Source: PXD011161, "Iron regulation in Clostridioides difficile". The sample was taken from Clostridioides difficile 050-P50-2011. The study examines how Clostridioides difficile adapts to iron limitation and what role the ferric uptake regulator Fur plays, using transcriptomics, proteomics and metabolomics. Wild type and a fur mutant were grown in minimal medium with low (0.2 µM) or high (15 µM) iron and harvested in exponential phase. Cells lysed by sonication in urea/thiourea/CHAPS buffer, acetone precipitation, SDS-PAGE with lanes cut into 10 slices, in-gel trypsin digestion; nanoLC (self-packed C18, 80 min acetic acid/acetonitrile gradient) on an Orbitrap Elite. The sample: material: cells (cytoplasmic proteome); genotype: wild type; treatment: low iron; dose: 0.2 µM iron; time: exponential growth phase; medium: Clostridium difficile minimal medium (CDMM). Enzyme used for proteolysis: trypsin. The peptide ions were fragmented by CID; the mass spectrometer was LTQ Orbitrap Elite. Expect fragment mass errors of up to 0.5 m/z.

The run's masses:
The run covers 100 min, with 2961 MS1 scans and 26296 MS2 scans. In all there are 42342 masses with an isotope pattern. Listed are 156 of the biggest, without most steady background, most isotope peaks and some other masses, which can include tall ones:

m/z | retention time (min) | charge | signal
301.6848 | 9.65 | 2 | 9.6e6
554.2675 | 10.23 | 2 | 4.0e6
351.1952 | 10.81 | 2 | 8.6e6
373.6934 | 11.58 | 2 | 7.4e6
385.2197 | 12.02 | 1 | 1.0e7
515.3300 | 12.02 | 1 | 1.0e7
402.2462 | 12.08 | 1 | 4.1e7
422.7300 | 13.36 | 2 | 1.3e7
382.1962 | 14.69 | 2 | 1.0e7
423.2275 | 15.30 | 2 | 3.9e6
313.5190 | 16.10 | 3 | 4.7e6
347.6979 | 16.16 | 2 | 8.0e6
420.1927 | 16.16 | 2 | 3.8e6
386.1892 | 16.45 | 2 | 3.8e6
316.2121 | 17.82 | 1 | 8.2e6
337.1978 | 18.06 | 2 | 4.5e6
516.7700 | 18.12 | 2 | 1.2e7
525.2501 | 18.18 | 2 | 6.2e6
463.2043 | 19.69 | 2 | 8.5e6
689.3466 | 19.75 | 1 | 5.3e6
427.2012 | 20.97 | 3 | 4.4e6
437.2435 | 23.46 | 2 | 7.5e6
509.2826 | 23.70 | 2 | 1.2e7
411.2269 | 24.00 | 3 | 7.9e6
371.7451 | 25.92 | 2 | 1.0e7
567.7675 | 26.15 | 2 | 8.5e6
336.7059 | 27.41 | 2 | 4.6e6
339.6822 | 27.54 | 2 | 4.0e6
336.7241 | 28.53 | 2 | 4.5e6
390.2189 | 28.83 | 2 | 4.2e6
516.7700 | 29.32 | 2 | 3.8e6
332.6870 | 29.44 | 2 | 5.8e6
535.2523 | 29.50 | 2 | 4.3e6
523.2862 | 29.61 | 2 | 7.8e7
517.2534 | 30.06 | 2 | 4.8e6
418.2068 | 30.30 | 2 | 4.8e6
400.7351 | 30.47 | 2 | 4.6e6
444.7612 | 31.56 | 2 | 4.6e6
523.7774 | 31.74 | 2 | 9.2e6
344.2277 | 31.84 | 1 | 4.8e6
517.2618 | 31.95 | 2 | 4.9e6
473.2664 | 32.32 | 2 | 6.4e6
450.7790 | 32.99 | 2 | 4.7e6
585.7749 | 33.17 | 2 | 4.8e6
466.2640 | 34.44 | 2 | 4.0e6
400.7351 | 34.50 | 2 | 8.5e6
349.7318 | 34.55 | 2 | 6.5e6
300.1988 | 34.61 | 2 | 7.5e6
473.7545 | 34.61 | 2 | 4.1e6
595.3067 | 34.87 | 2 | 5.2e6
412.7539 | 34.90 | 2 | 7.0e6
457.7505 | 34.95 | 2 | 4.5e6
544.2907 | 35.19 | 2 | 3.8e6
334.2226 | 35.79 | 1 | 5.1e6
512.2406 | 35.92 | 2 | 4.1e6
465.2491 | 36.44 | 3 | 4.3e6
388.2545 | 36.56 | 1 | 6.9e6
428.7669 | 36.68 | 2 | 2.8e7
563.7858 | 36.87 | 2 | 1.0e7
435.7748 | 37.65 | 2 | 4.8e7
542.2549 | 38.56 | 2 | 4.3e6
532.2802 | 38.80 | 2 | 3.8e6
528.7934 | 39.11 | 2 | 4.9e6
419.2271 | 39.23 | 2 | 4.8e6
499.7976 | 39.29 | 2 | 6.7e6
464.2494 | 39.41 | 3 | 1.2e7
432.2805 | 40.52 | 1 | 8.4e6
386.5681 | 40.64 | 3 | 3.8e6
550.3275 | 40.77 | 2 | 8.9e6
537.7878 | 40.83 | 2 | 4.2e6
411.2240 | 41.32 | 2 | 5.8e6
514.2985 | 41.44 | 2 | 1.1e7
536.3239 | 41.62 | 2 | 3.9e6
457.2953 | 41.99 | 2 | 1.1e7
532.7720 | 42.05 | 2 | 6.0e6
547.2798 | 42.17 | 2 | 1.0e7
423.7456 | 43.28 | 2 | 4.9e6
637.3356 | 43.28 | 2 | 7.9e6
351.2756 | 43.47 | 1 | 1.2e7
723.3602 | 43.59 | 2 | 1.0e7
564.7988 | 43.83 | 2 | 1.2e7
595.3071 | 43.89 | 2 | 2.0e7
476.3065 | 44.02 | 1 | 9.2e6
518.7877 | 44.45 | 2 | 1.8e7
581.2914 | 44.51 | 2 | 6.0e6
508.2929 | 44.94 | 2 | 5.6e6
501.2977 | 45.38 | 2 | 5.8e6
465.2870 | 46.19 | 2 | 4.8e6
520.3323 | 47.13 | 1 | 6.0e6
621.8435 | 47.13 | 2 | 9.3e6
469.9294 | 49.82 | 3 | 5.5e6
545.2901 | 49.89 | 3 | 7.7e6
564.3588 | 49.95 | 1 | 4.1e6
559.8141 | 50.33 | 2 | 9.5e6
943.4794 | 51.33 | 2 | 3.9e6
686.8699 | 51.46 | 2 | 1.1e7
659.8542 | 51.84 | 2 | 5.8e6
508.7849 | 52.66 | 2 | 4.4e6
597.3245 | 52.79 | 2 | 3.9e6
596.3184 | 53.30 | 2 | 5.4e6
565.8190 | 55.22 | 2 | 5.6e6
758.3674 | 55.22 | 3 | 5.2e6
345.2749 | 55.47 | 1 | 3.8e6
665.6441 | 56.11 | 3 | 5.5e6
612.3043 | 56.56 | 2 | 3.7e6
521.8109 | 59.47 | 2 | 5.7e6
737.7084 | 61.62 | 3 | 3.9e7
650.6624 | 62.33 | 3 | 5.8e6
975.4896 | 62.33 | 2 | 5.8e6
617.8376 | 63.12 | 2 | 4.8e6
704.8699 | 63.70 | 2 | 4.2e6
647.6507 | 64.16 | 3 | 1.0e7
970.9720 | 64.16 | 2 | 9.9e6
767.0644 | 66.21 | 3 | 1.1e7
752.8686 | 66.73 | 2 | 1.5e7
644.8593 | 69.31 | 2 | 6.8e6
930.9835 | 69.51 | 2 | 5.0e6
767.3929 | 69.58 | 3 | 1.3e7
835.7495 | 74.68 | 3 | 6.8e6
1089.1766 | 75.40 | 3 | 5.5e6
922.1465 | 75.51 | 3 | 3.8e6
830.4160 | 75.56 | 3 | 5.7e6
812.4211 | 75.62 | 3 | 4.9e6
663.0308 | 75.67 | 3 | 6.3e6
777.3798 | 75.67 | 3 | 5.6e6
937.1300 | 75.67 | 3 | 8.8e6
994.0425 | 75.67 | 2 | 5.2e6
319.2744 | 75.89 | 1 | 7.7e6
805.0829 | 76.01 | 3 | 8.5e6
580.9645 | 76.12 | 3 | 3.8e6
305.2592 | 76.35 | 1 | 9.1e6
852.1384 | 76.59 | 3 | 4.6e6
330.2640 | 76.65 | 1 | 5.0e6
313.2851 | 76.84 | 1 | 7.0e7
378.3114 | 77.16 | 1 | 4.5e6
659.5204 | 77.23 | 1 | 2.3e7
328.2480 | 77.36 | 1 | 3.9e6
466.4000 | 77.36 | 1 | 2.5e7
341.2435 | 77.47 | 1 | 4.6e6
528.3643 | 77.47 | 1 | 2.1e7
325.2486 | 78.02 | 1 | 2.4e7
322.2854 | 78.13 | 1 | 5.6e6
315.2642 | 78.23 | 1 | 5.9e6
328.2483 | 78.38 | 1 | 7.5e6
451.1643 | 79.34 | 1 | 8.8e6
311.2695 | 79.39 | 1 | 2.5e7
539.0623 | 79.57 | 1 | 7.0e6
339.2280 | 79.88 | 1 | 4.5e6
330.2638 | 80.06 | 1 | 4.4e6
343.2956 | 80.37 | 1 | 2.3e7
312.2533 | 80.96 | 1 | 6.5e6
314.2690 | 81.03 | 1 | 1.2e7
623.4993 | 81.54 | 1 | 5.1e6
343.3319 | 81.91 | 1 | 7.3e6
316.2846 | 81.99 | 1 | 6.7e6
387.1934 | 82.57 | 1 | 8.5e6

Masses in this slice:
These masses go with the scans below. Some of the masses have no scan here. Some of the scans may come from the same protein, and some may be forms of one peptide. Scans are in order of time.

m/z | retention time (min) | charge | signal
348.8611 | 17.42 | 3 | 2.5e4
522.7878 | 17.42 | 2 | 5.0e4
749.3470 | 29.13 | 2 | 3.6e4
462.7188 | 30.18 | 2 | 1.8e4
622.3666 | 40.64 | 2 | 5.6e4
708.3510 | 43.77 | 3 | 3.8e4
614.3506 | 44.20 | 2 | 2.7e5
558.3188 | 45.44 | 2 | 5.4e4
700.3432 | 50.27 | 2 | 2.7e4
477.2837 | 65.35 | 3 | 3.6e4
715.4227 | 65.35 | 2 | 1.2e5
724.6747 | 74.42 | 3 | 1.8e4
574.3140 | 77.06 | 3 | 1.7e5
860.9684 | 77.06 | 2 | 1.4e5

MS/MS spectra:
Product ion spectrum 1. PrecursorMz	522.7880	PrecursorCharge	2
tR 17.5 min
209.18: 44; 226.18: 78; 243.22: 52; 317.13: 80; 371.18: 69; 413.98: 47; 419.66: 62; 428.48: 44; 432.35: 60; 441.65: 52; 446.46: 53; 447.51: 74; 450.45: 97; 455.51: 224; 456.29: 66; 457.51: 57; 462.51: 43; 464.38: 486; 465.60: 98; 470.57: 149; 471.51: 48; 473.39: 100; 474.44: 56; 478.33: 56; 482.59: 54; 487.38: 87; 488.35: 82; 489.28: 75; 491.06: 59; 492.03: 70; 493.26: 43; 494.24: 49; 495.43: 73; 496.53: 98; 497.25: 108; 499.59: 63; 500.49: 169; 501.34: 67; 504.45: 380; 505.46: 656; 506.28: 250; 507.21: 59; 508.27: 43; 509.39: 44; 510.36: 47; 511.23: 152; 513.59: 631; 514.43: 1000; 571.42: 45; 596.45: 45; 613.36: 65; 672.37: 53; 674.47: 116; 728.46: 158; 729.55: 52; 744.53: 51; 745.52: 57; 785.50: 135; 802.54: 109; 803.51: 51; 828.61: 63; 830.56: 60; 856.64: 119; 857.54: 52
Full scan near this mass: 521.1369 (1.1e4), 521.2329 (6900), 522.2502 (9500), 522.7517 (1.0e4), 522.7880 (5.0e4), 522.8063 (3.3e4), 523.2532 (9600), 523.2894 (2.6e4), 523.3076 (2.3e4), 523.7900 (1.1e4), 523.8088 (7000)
Candidate: NKQEIDKAV (very strong, 99%)
Peak labels: 226.18 b2-NH3 | 243.22 b2 | 371.18 b3 | 432.35 y4 | 464.38 b8++ | 500.49 b4 | 501.34 b4 isotope | 513.59 parent-H2O++ | 596.45 b5-NH3 | 613.36 b5 | 674.47 y6 | 728.46 b6 | 729.55 b6 isotope | 785.50 y7-NH3 | 802.54 y7 | 803.51 y7 isotope | 856.64 b7 | 857.54 b7 isotope

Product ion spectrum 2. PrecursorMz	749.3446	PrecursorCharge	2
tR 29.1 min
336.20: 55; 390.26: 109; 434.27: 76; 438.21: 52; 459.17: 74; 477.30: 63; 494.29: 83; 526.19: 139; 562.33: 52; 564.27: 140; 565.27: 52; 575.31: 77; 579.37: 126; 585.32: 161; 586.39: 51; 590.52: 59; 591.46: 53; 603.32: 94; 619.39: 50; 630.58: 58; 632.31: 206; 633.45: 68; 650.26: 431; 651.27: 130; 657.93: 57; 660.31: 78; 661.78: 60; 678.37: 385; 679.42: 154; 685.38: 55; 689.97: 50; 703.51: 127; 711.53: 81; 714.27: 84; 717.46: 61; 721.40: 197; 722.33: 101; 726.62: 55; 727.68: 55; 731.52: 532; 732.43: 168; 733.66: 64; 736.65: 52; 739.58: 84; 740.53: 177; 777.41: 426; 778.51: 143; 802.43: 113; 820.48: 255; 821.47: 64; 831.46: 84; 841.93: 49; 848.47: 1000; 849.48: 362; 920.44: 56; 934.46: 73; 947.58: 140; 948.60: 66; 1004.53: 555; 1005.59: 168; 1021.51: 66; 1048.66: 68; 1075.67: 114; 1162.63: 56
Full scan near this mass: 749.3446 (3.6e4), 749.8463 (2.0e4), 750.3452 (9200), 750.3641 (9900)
Candidate: GYDSAGVAVNSSNEK (very strong, 99%)
Peak labels: 336.20 b3 | 390.26 y3 | 477.30 y4 | 494.29 b5 | 564.27 y5 | 565.27 y5 isotope | 632.31 b7-H2O | 633.45 b7-H2O isotope | 650.26 b7 | 651.27 b7 isotope | 660.31 y6-H2O | 678.37 y6 | 679.42 y6 isotope | 721.40 b8 | 722.33 b8 isotope | 740.53 parent-H2O++ | 777.41 y7 | 778.51 y7 isotope | 802.43 b9-H2O | 820.48 b9 | 821.47 b9 isotope | 831.46 y8-NH3 | 848.47 y8 | 849.48 y8 isotope | 934.46 b10 | 947.58 y9 | 948.60 y9 isotope | 1004.53 y10 | 1005.59 y10 isotope | 1021.51 b11 | 1075.67 y11 | 1162.63 y12

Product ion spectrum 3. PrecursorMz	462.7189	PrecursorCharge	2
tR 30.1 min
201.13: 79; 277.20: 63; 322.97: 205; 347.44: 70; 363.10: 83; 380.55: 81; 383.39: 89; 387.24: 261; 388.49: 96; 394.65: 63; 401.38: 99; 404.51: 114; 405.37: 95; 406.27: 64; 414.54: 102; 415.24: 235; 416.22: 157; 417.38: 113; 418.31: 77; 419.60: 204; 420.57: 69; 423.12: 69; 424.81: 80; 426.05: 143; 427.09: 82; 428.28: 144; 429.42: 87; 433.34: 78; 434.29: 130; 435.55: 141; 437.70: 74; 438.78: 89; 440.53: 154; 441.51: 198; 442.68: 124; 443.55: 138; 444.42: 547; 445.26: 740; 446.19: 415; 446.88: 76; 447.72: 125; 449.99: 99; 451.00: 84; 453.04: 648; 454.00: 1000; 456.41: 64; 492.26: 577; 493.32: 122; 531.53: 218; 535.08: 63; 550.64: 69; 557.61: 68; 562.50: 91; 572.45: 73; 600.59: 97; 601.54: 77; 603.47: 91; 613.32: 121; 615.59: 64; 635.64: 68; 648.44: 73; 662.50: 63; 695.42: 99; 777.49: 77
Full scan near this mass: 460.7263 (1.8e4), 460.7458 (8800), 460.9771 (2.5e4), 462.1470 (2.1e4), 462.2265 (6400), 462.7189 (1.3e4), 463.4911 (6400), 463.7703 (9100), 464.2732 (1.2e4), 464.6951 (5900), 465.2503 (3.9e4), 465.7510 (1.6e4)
Candidate: EFGVEESK (strong, 85%)
Peak labels: 277.20 b2 | 363.10 y3 | 415.24 b4-H2O | 433.34 b4 | 454.00 parent-H2O++ | 492.26 y4 | 493.32 y4 isotope | 648.44 y6 | 777.49 y7-H2O

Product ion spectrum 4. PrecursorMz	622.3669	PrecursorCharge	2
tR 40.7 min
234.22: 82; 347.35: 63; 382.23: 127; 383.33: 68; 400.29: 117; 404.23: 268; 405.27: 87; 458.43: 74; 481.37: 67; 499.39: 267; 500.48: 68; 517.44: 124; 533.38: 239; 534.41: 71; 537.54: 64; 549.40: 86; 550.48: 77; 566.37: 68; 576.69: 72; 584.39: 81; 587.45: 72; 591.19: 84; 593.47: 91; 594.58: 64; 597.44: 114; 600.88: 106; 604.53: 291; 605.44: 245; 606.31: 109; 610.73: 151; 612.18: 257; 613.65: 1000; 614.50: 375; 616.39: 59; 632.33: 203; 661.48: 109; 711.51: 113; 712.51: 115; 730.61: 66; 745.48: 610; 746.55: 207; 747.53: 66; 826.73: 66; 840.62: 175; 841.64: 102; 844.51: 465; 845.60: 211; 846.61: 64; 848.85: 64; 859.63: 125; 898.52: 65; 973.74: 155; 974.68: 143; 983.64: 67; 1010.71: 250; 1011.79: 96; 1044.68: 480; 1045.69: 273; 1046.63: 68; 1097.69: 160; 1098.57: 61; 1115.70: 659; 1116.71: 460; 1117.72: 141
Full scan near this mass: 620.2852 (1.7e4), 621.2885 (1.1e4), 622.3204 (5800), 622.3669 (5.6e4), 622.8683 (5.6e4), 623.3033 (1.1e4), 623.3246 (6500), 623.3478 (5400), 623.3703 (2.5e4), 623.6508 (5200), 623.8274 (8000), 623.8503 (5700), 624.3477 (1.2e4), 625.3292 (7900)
Candidate: KAAEVIVEGLSK (very strong, 99%)
Peak labels: 234.22 y2 | 347.35 y3 | 382.23 b4-H2O | 400.29 b4 | 404.23 y4 | 405.27 y4 isotope | 481.37 b5-H2O | 499.39 b5 | 500.48 b5 isotope | 533.38 y5 | 534.41 y5 isotope | 549.40 b11++ or y11-H2O++ | 613.65 parent-H2O++ | 632.33 y6 | 711.51 b7 | 745.48 y7 | 746.55 y7 isotope | 826.73 y8-H2O | 840.62 b8 | 841.64 b8 isotope | 844.51 y8 | 845.60 y8 isotope | 973.74 y9 | 1010.71 b10 | 1011.79 b10 isotope | 1044.68 y10 | 1045.69 y10 isotope | 1097.69 b11 | 1098.57 b11 isotope | 1115.70 y11 | 1116.71 y11 isotope

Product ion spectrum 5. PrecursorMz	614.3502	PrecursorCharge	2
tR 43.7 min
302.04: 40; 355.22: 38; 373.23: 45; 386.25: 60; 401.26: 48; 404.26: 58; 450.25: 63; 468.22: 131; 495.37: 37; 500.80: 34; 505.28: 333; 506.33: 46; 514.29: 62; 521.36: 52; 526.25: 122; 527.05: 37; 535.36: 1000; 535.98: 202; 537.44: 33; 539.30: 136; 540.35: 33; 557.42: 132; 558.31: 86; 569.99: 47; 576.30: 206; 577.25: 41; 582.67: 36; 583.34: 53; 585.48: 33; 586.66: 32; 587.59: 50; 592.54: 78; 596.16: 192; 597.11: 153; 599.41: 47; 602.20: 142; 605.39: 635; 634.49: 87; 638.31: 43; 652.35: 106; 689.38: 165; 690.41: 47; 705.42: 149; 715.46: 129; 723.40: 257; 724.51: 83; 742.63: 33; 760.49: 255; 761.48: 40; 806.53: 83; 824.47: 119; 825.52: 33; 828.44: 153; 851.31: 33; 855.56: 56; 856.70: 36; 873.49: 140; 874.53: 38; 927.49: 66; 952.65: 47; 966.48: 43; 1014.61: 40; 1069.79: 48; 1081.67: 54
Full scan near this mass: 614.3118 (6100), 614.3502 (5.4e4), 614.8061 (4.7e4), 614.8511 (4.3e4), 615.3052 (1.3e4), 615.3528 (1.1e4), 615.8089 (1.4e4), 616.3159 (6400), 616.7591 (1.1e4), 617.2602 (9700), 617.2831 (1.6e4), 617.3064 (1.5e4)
Candidate: GTPVIAIATQEK (very strong, 99%)
Peak labels: 355.22 b4 | 386.25 y3-H2O | 404.26 y3 | 450.25 b5-H2O | 468.22 b5 | 505.28 y4 | 506.33 y4 isotope | 521.36 b6-H2O | 535.36 y10++ | 539.30 b6 | 540.35 b6 isotope | 576.30 y5 | 577.25 y5 isotope | 605.39 parent-H2O++ | 652.35 b7 | 689.38 y6 | 690.41 y6 isotope | 705.42 b8-H2O | 723.40 b8 | 724.51 b8 isotope | 760.49 y7 | 761.48 y7 isotope | 806.53 b9-H2O | 824.47 b9 | 825.52 b9 isotope | 855.56 y8-H2O | 856.70 y8-H2O isotope | 873.49 y8 | 874.53 y8 isotope | 952.65 b10 | 1081.67 b11

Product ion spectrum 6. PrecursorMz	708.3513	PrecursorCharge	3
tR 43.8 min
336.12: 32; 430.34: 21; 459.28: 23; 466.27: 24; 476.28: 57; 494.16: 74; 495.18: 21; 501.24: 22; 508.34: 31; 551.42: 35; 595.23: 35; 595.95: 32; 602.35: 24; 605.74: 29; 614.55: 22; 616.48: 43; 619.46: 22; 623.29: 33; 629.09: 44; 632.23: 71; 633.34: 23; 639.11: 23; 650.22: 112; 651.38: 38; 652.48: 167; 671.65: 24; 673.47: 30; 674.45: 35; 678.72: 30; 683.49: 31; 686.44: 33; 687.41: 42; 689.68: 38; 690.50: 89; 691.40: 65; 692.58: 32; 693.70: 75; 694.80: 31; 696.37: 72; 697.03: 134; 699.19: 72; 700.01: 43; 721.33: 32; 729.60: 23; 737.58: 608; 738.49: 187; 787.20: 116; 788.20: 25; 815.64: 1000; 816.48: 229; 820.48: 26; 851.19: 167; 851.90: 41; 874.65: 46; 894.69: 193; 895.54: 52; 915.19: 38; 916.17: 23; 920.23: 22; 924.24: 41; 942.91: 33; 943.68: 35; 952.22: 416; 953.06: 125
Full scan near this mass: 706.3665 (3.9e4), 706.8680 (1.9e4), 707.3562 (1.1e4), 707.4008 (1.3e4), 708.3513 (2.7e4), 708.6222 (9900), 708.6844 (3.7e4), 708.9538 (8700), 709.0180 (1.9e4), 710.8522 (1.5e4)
Against scan 2, this peptide measures about 625.36 Da heavier. The peaks in common include that scan's b3, b5, b7, b8 and b9.
Candidate: GYDSAGVAVNSSNEKELNIR (very strong, 99%)
Peak labels: 336.12 b3 | 494.16 b5 | 495.18 b5 isotope | 650.22 b7 | 651.38 b7 isotope | 652.48 y11++ | 721.33 b8 | 737.58 y13++ | 787.20 y14++ | 815.64 y15++ | 820.48 b9 | 851.19 y16++ | 894.69 y17++ | 952.22 y18++

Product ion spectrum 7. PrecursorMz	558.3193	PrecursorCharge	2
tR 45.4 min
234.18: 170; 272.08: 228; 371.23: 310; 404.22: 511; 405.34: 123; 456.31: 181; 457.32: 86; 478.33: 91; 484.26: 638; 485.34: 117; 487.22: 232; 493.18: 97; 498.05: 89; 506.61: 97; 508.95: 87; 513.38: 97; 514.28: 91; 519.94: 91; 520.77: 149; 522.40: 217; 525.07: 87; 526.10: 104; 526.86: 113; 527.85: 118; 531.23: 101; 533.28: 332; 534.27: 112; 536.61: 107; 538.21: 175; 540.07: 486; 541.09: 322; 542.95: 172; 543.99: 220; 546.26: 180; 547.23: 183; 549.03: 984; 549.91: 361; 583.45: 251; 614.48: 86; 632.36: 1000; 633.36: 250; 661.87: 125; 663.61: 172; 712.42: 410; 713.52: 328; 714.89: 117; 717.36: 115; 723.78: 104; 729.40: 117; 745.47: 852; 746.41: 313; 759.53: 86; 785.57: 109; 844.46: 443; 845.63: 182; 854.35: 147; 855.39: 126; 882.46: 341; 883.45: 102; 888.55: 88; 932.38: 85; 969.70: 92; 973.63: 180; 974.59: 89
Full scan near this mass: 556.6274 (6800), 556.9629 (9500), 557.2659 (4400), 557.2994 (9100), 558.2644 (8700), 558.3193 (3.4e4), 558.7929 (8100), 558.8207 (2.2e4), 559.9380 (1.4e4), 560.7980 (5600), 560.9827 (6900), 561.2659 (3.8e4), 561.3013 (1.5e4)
Compared with scan 4, the neutral mass is about 128.10 Da lighter. Shared peaks include scan 4's y2, y4, y5, y6, y7, y8 and y9. Moved by the same mass: scan 4's b4 to 272.08 (b3 here), b5 to 371.23 (b4 here), b7 to 583.45 (b6 here), b8 to 712.42 (b7 here), b10 to 882.46 (b9 here).
Candidate: AAEVIVEGLSK (very strong, 99%)
Peak labels: 234.18 y2 | 272.08 b3 | 371.23 b4 | 404.22 y4 | 405.34 y4 isotope | 484.26 b5 | 485.34 b5 isotope | 533.28 y5 | 534.27 y5 isotope | 549.03 parent-H2O++ | 583.45 b6 | 632.36 y6 | 633.36 y6 isotope | 712.42 b7 | 745.47 y7 | 746.41 y7 isotope | 844.46 y8 | 845.63 y8 isotope | 882.46 b9 | 883.45 b9 isotope | 973.63 y9 | 974.59 y9 isotope

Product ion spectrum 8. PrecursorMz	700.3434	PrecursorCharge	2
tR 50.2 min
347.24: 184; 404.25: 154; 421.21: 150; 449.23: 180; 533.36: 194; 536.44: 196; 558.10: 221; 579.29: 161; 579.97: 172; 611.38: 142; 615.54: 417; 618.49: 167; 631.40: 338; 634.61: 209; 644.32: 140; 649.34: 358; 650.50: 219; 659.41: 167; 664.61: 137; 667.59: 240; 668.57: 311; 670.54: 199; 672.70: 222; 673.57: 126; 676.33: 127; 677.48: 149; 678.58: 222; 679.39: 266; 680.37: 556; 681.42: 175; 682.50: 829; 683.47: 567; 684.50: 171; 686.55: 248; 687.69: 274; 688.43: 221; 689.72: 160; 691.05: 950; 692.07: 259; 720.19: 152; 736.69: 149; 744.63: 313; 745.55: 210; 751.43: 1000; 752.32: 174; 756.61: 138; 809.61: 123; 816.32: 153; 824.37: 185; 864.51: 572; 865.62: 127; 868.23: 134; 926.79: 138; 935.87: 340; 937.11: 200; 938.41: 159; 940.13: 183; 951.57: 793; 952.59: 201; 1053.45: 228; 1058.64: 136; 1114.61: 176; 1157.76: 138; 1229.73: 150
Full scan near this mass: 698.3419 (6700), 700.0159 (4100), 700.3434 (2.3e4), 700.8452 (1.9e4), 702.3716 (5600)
Candidate: GIDYSLAM(+15.99)EGSLK (very strong, 99%)
Peak labels: 347.24 y3 | 404.25 y4 | 421.21 a4 | 449.23 b4 | 533.36 y5 | 615.54 y11++ | 631.40 b6-H2O | 649.34 b6 | 680.37 y6 | 681.42 y6 isotope | 691.05 parent-H2O++ | 751.43 y7 | 752.32 y7 isotope | 864.51 y8 | 865.62 y8 isotope | 951.57 y9 | 952.59 y9 isotope | 1053.45 b10 | 1114.61 y10 | 1229.73 y11

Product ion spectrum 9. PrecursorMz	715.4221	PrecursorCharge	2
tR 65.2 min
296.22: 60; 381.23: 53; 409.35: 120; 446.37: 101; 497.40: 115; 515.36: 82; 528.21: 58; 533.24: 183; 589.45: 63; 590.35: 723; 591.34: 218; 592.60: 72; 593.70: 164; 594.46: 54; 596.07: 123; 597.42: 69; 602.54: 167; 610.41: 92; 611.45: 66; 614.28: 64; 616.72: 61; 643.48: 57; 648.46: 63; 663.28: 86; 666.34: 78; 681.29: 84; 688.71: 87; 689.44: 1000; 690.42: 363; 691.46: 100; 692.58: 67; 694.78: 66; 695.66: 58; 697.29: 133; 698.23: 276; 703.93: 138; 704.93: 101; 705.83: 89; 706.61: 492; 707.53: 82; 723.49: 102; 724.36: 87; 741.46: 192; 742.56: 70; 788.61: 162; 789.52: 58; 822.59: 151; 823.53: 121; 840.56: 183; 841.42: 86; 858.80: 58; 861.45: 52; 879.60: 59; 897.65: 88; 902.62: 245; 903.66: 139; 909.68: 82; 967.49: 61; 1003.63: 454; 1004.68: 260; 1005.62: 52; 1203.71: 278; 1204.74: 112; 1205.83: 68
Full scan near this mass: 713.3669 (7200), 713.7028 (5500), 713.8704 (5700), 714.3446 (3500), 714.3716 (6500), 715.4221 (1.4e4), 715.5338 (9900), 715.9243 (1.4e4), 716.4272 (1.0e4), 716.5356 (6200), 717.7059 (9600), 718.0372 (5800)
Candidate: ILSITNVVGSSIAR (very strong, 99%)
Peak labels: 296.22 b3-H2O | 409.35 b4-H2O | 446.37 y4 | 515.36 y5-H2O | 533.24 y5 | 590.35 y6 | 591.34 y6 isotope | 602.54 y12++ | 689.44 y7 | 690.42 y7 isotope | 706.61 parent-H2O++ | 723.49 b7-H2O | 741.46 b7 | 742.56 b7 isotope | 788.61 y8 | 789.52 y8 isotope | 822.59 b8-H2O | 840.56 b8 | 841.42 b8 isotope | 879.60 b9-H2O | 897.65 b9 | 902.62 y9 | 903.66 y9 isotope | 1003.63 y10 | 1004.68 y10 isotope | 1203.71 y12 | 1204.74 y12 isotope

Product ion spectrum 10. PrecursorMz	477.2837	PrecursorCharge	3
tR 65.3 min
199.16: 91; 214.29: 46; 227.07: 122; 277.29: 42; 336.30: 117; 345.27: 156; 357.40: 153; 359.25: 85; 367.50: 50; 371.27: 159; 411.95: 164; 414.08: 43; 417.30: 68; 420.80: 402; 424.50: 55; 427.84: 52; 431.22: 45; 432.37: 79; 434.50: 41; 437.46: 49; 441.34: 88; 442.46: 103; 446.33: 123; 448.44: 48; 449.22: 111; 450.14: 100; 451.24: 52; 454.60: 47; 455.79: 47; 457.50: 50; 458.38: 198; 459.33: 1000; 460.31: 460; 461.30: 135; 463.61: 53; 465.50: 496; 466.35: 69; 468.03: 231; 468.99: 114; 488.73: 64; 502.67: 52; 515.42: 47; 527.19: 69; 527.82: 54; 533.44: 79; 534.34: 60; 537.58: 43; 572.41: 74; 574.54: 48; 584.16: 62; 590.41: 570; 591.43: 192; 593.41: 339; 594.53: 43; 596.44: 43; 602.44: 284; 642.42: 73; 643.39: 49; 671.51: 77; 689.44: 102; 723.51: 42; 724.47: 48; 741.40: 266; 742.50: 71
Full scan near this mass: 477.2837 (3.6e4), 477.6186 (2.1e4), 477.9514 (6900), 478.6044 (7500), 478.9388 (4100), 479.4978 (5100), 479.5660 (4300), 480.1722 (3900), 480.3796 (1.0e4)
The same neutral mass as scan 9, in a different charge state and at about the same time. Shared peaks include scan 9's b7, y4, y5, y6, y7 and y12++.
Candidate: ILSITNVVGSSIAR (very strong, 99%)
Peak labels: 199.16 a2 | 336.30 y7-H2O++ | 345.27 y7++ | 359.25 y3 | 371.27 b7++ | 411.95 b8-H2O++ | 420.80 b8++ | 446.33 y4 | 449.22 b9++ | 533.44 y5 | 590.41 y6 | 591.43 y6 isotope | 602.44 y12++ | 642.42 b6 | 689.44 y7 | 723.51 b7-H2O | 741.40 b7 | 742.50 b7 isotope

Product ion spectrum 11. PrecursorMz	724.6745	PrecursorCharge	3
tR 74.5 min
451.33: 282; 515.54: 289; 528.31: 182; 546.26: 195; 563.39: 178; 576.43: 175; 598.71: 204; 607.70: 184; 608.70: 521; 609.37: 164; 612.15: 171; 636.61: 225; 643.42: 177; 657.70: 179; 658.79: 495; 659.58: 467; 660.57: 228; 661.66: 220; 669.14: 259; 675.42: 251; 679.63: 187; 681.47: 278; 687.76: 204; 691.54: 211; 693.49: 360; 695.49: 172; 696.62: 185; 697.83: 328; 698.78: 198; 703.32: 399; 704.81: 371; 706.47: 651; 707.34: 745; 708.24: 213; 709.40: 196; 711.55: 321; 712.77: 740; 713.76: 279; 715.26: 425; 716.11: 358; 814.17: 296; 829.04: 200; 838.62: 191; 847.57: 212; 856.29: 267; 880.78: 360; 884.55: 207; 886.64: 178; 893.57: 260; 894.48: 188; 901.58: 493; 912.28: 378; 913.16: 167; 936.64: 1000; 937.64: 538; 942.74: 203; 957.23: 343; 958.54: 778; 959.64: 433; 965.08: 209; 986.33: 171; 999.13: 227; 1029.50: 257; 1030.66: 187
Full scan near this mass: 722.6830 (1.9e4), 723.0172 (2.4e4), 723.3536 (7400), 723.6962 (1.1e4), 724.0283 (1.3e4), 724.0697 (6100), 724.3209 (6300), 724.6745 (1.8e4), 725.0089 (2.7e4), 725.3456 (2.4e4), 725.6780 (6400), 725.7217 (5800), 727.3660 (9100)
Candidate: ESDDVFYTWAGPEVAVASTK (strong, 90%)
Peak labels: 515.54 y11++ | 528.31 b5-H2O | 546.26 b5 | 576.43 y6 | 608.70 y12++ | 636.61 b11++ | 658.79 y13++ | 675.42 y7 | 693.49 b6 | 814.17 y15++ | 856.29 b7 | 901.58 y9 | 957.23 b8 | 958.54 y10 | 959.64 y10 isotope | 1029.50 y11 | 1030.66 y11 isotope

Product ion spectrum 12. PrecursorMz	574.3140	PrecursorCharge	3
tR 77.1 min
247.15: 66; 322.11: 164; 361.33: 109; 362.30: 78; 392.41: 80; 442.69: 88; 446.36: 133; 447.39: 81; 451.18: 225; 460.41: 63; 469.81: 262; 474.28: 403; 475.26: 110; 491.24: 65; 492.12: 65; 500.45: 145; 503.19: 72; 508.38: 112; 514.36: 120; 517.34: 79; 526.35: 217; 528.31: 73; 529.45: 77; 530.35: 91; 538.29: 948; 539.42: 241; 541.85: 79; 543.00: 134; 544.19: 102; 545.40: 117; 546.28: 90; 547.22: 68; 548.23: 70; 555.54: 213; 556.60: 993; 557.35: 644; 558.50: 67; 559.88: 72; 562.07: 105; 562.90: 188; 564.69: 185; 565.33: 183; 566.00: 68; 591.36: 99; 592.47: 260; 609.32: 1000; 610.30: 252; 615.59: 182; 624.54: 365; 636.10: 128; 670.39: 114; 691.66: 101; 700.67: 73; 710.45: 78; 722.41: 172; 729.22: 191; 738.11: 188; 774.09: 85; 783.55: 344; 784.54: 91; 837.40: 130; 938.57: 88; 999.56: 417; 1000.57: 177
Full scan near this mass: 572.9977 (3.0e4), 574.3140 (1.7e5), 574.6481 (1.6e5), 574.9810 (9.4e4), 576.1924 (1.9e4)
Candidate: FVNIPVITDIASEFR (very strong, 99%)
Peak labels: 247.15 b2 | 322.11 y2 | 361.33 b3 | 392.41 b7++ | 442.69 b8++ | 451.18 y3 | 469.81 y8++ | 474.28 b4 | 475.26 b4 isotope | 491.24 b9-H2O++ | 500.45 b9++ | 517.34 y9-H2O++ | 526.35 y9++ | 538.29 y4 | 539.42 y4 isotope | 556.60 b10++ | 592.47 b11++ | 609.32 y5 | 610.30 y5 isotope | 624.54 y11++ | 636.10 b12++ | 670.39 b6 | 700.67 b13++ | 722.41 y6 | 738.11 y13++ | 774.09 b14++ | 783.55 b7 | 784.54 b7 isotope | 837.40 y7 | 938.57 y8 | 999.56 b9 | 1000.57 b9 isotope

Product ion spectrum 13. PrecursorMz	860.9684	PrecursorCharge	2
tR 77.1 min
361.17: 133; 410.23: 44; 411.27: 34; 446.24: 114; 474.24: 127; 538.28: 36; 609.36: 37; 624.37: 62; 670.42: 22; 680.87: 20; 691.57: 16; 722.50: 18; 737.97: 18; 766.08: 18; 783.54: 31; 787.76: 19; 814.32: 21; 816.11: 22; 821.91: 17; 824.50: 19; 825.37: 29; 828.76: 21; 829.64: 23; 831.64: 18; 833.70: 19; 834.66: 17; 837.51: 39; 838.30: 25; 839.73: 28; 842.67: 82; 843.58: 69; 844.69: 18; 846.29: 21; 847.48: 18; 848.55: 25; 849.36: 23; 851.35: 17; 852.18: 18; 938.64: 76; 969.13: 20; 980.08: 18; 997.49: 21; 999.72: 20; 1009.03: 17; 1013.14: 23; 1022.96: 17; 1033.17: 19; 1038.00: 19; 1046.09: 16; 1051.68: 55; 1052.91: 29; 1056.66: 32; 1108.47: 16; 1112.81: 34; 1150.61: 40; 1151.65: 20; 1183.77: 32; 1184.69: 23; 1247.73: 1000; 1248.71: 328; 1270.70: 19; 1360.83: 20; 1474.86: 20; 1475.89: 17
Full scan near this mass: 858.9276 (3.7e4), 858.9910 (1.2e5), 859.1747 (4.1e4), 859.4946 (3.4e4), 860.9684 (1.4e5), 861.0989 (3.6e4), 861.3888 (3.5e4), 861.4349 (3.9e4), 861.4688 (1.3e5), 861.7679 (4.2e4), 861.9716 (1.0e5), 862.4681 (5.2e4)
The same neutral mass as scan 12, at another charge and at about the same time. The peaks in common include that scan's b4, b6, b7, y4, y5, y7, y8 and y11++.
Candidate: FVNIPVITDIASEFR (very strong, 99%)
Peak labels: 361.17 b3 | 446.24 a4 | 474.24 b4 | 538.28 y4 | 609.36 y5 | 624.37 y11++ | 670.42 b6 | 680.87 y12++ | 783.54 b7 | 837.51 y7 | 938.64 y8 | 1051.68 y9 | 1112.81 b10 | 1150.61 y10 | 1151.65 y10 isotope | 1183.77 b11 | 1184.69 b11 isotope | 1247.73 y11 | 1248.71 y11 isotope | 1360.83 y12 | 1474.86 y13 | 1475.89 y13 isotope

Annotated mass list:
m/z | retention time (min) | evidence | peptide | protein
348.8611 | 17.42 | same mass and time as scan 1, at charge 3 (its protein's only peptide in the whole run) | NKQEIDKAV | Permease (A0A031WHY1) (rests on one peptide)
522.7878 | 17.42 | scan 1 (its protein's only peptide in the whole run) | NKQEIDKAV | Permease (A0A031WHY1) (rests on one peptide)
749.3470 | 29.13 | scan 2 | GYDSAGVAVNSSNEK | glmS
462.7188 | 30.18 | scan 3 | EFGVEESK | Aldehyde-alcohol dehydrogenase (A0AB74Q8D4)
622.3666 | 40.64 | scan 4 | KAAEVIVEGLSK | glmS
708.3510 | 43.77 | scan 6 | GYDSAGVAVNSSNEKELNIR | glmS
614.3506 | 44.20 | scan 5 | GTPVIAIATQEK | glmS
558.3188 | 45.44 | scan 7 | AAEVIVEGLSK | glmS
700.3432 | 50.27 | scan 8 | GIDYSLAM(+15.99)EGSLK | glmS
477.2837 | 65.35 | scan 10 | ILSITNVVGSSIAR | glmS
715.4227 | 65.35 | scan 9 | ILSITNVVGSSIAR | glmS
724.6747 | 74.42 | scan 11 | ESDDVFYTWAGPEVAVASTK | glmS
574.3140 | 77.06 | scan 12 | FVNIPVITDIASEFR | glmS
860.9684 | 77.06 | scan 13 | FVNIPVITDIASEFR | glmS

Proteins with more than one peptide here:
- Scans 2, 4, 5, 6, 7, 8, 9, 10, 11, 12 and 13: 9 peptides of Glutamine--fructose-6-phosphate aminotransferase [isomerizing] (glmS, Q18CK9). These scans cover residues 12-23, 28-47, 319-333, 371-404, 475-487 and 515-526 of its 610 residues.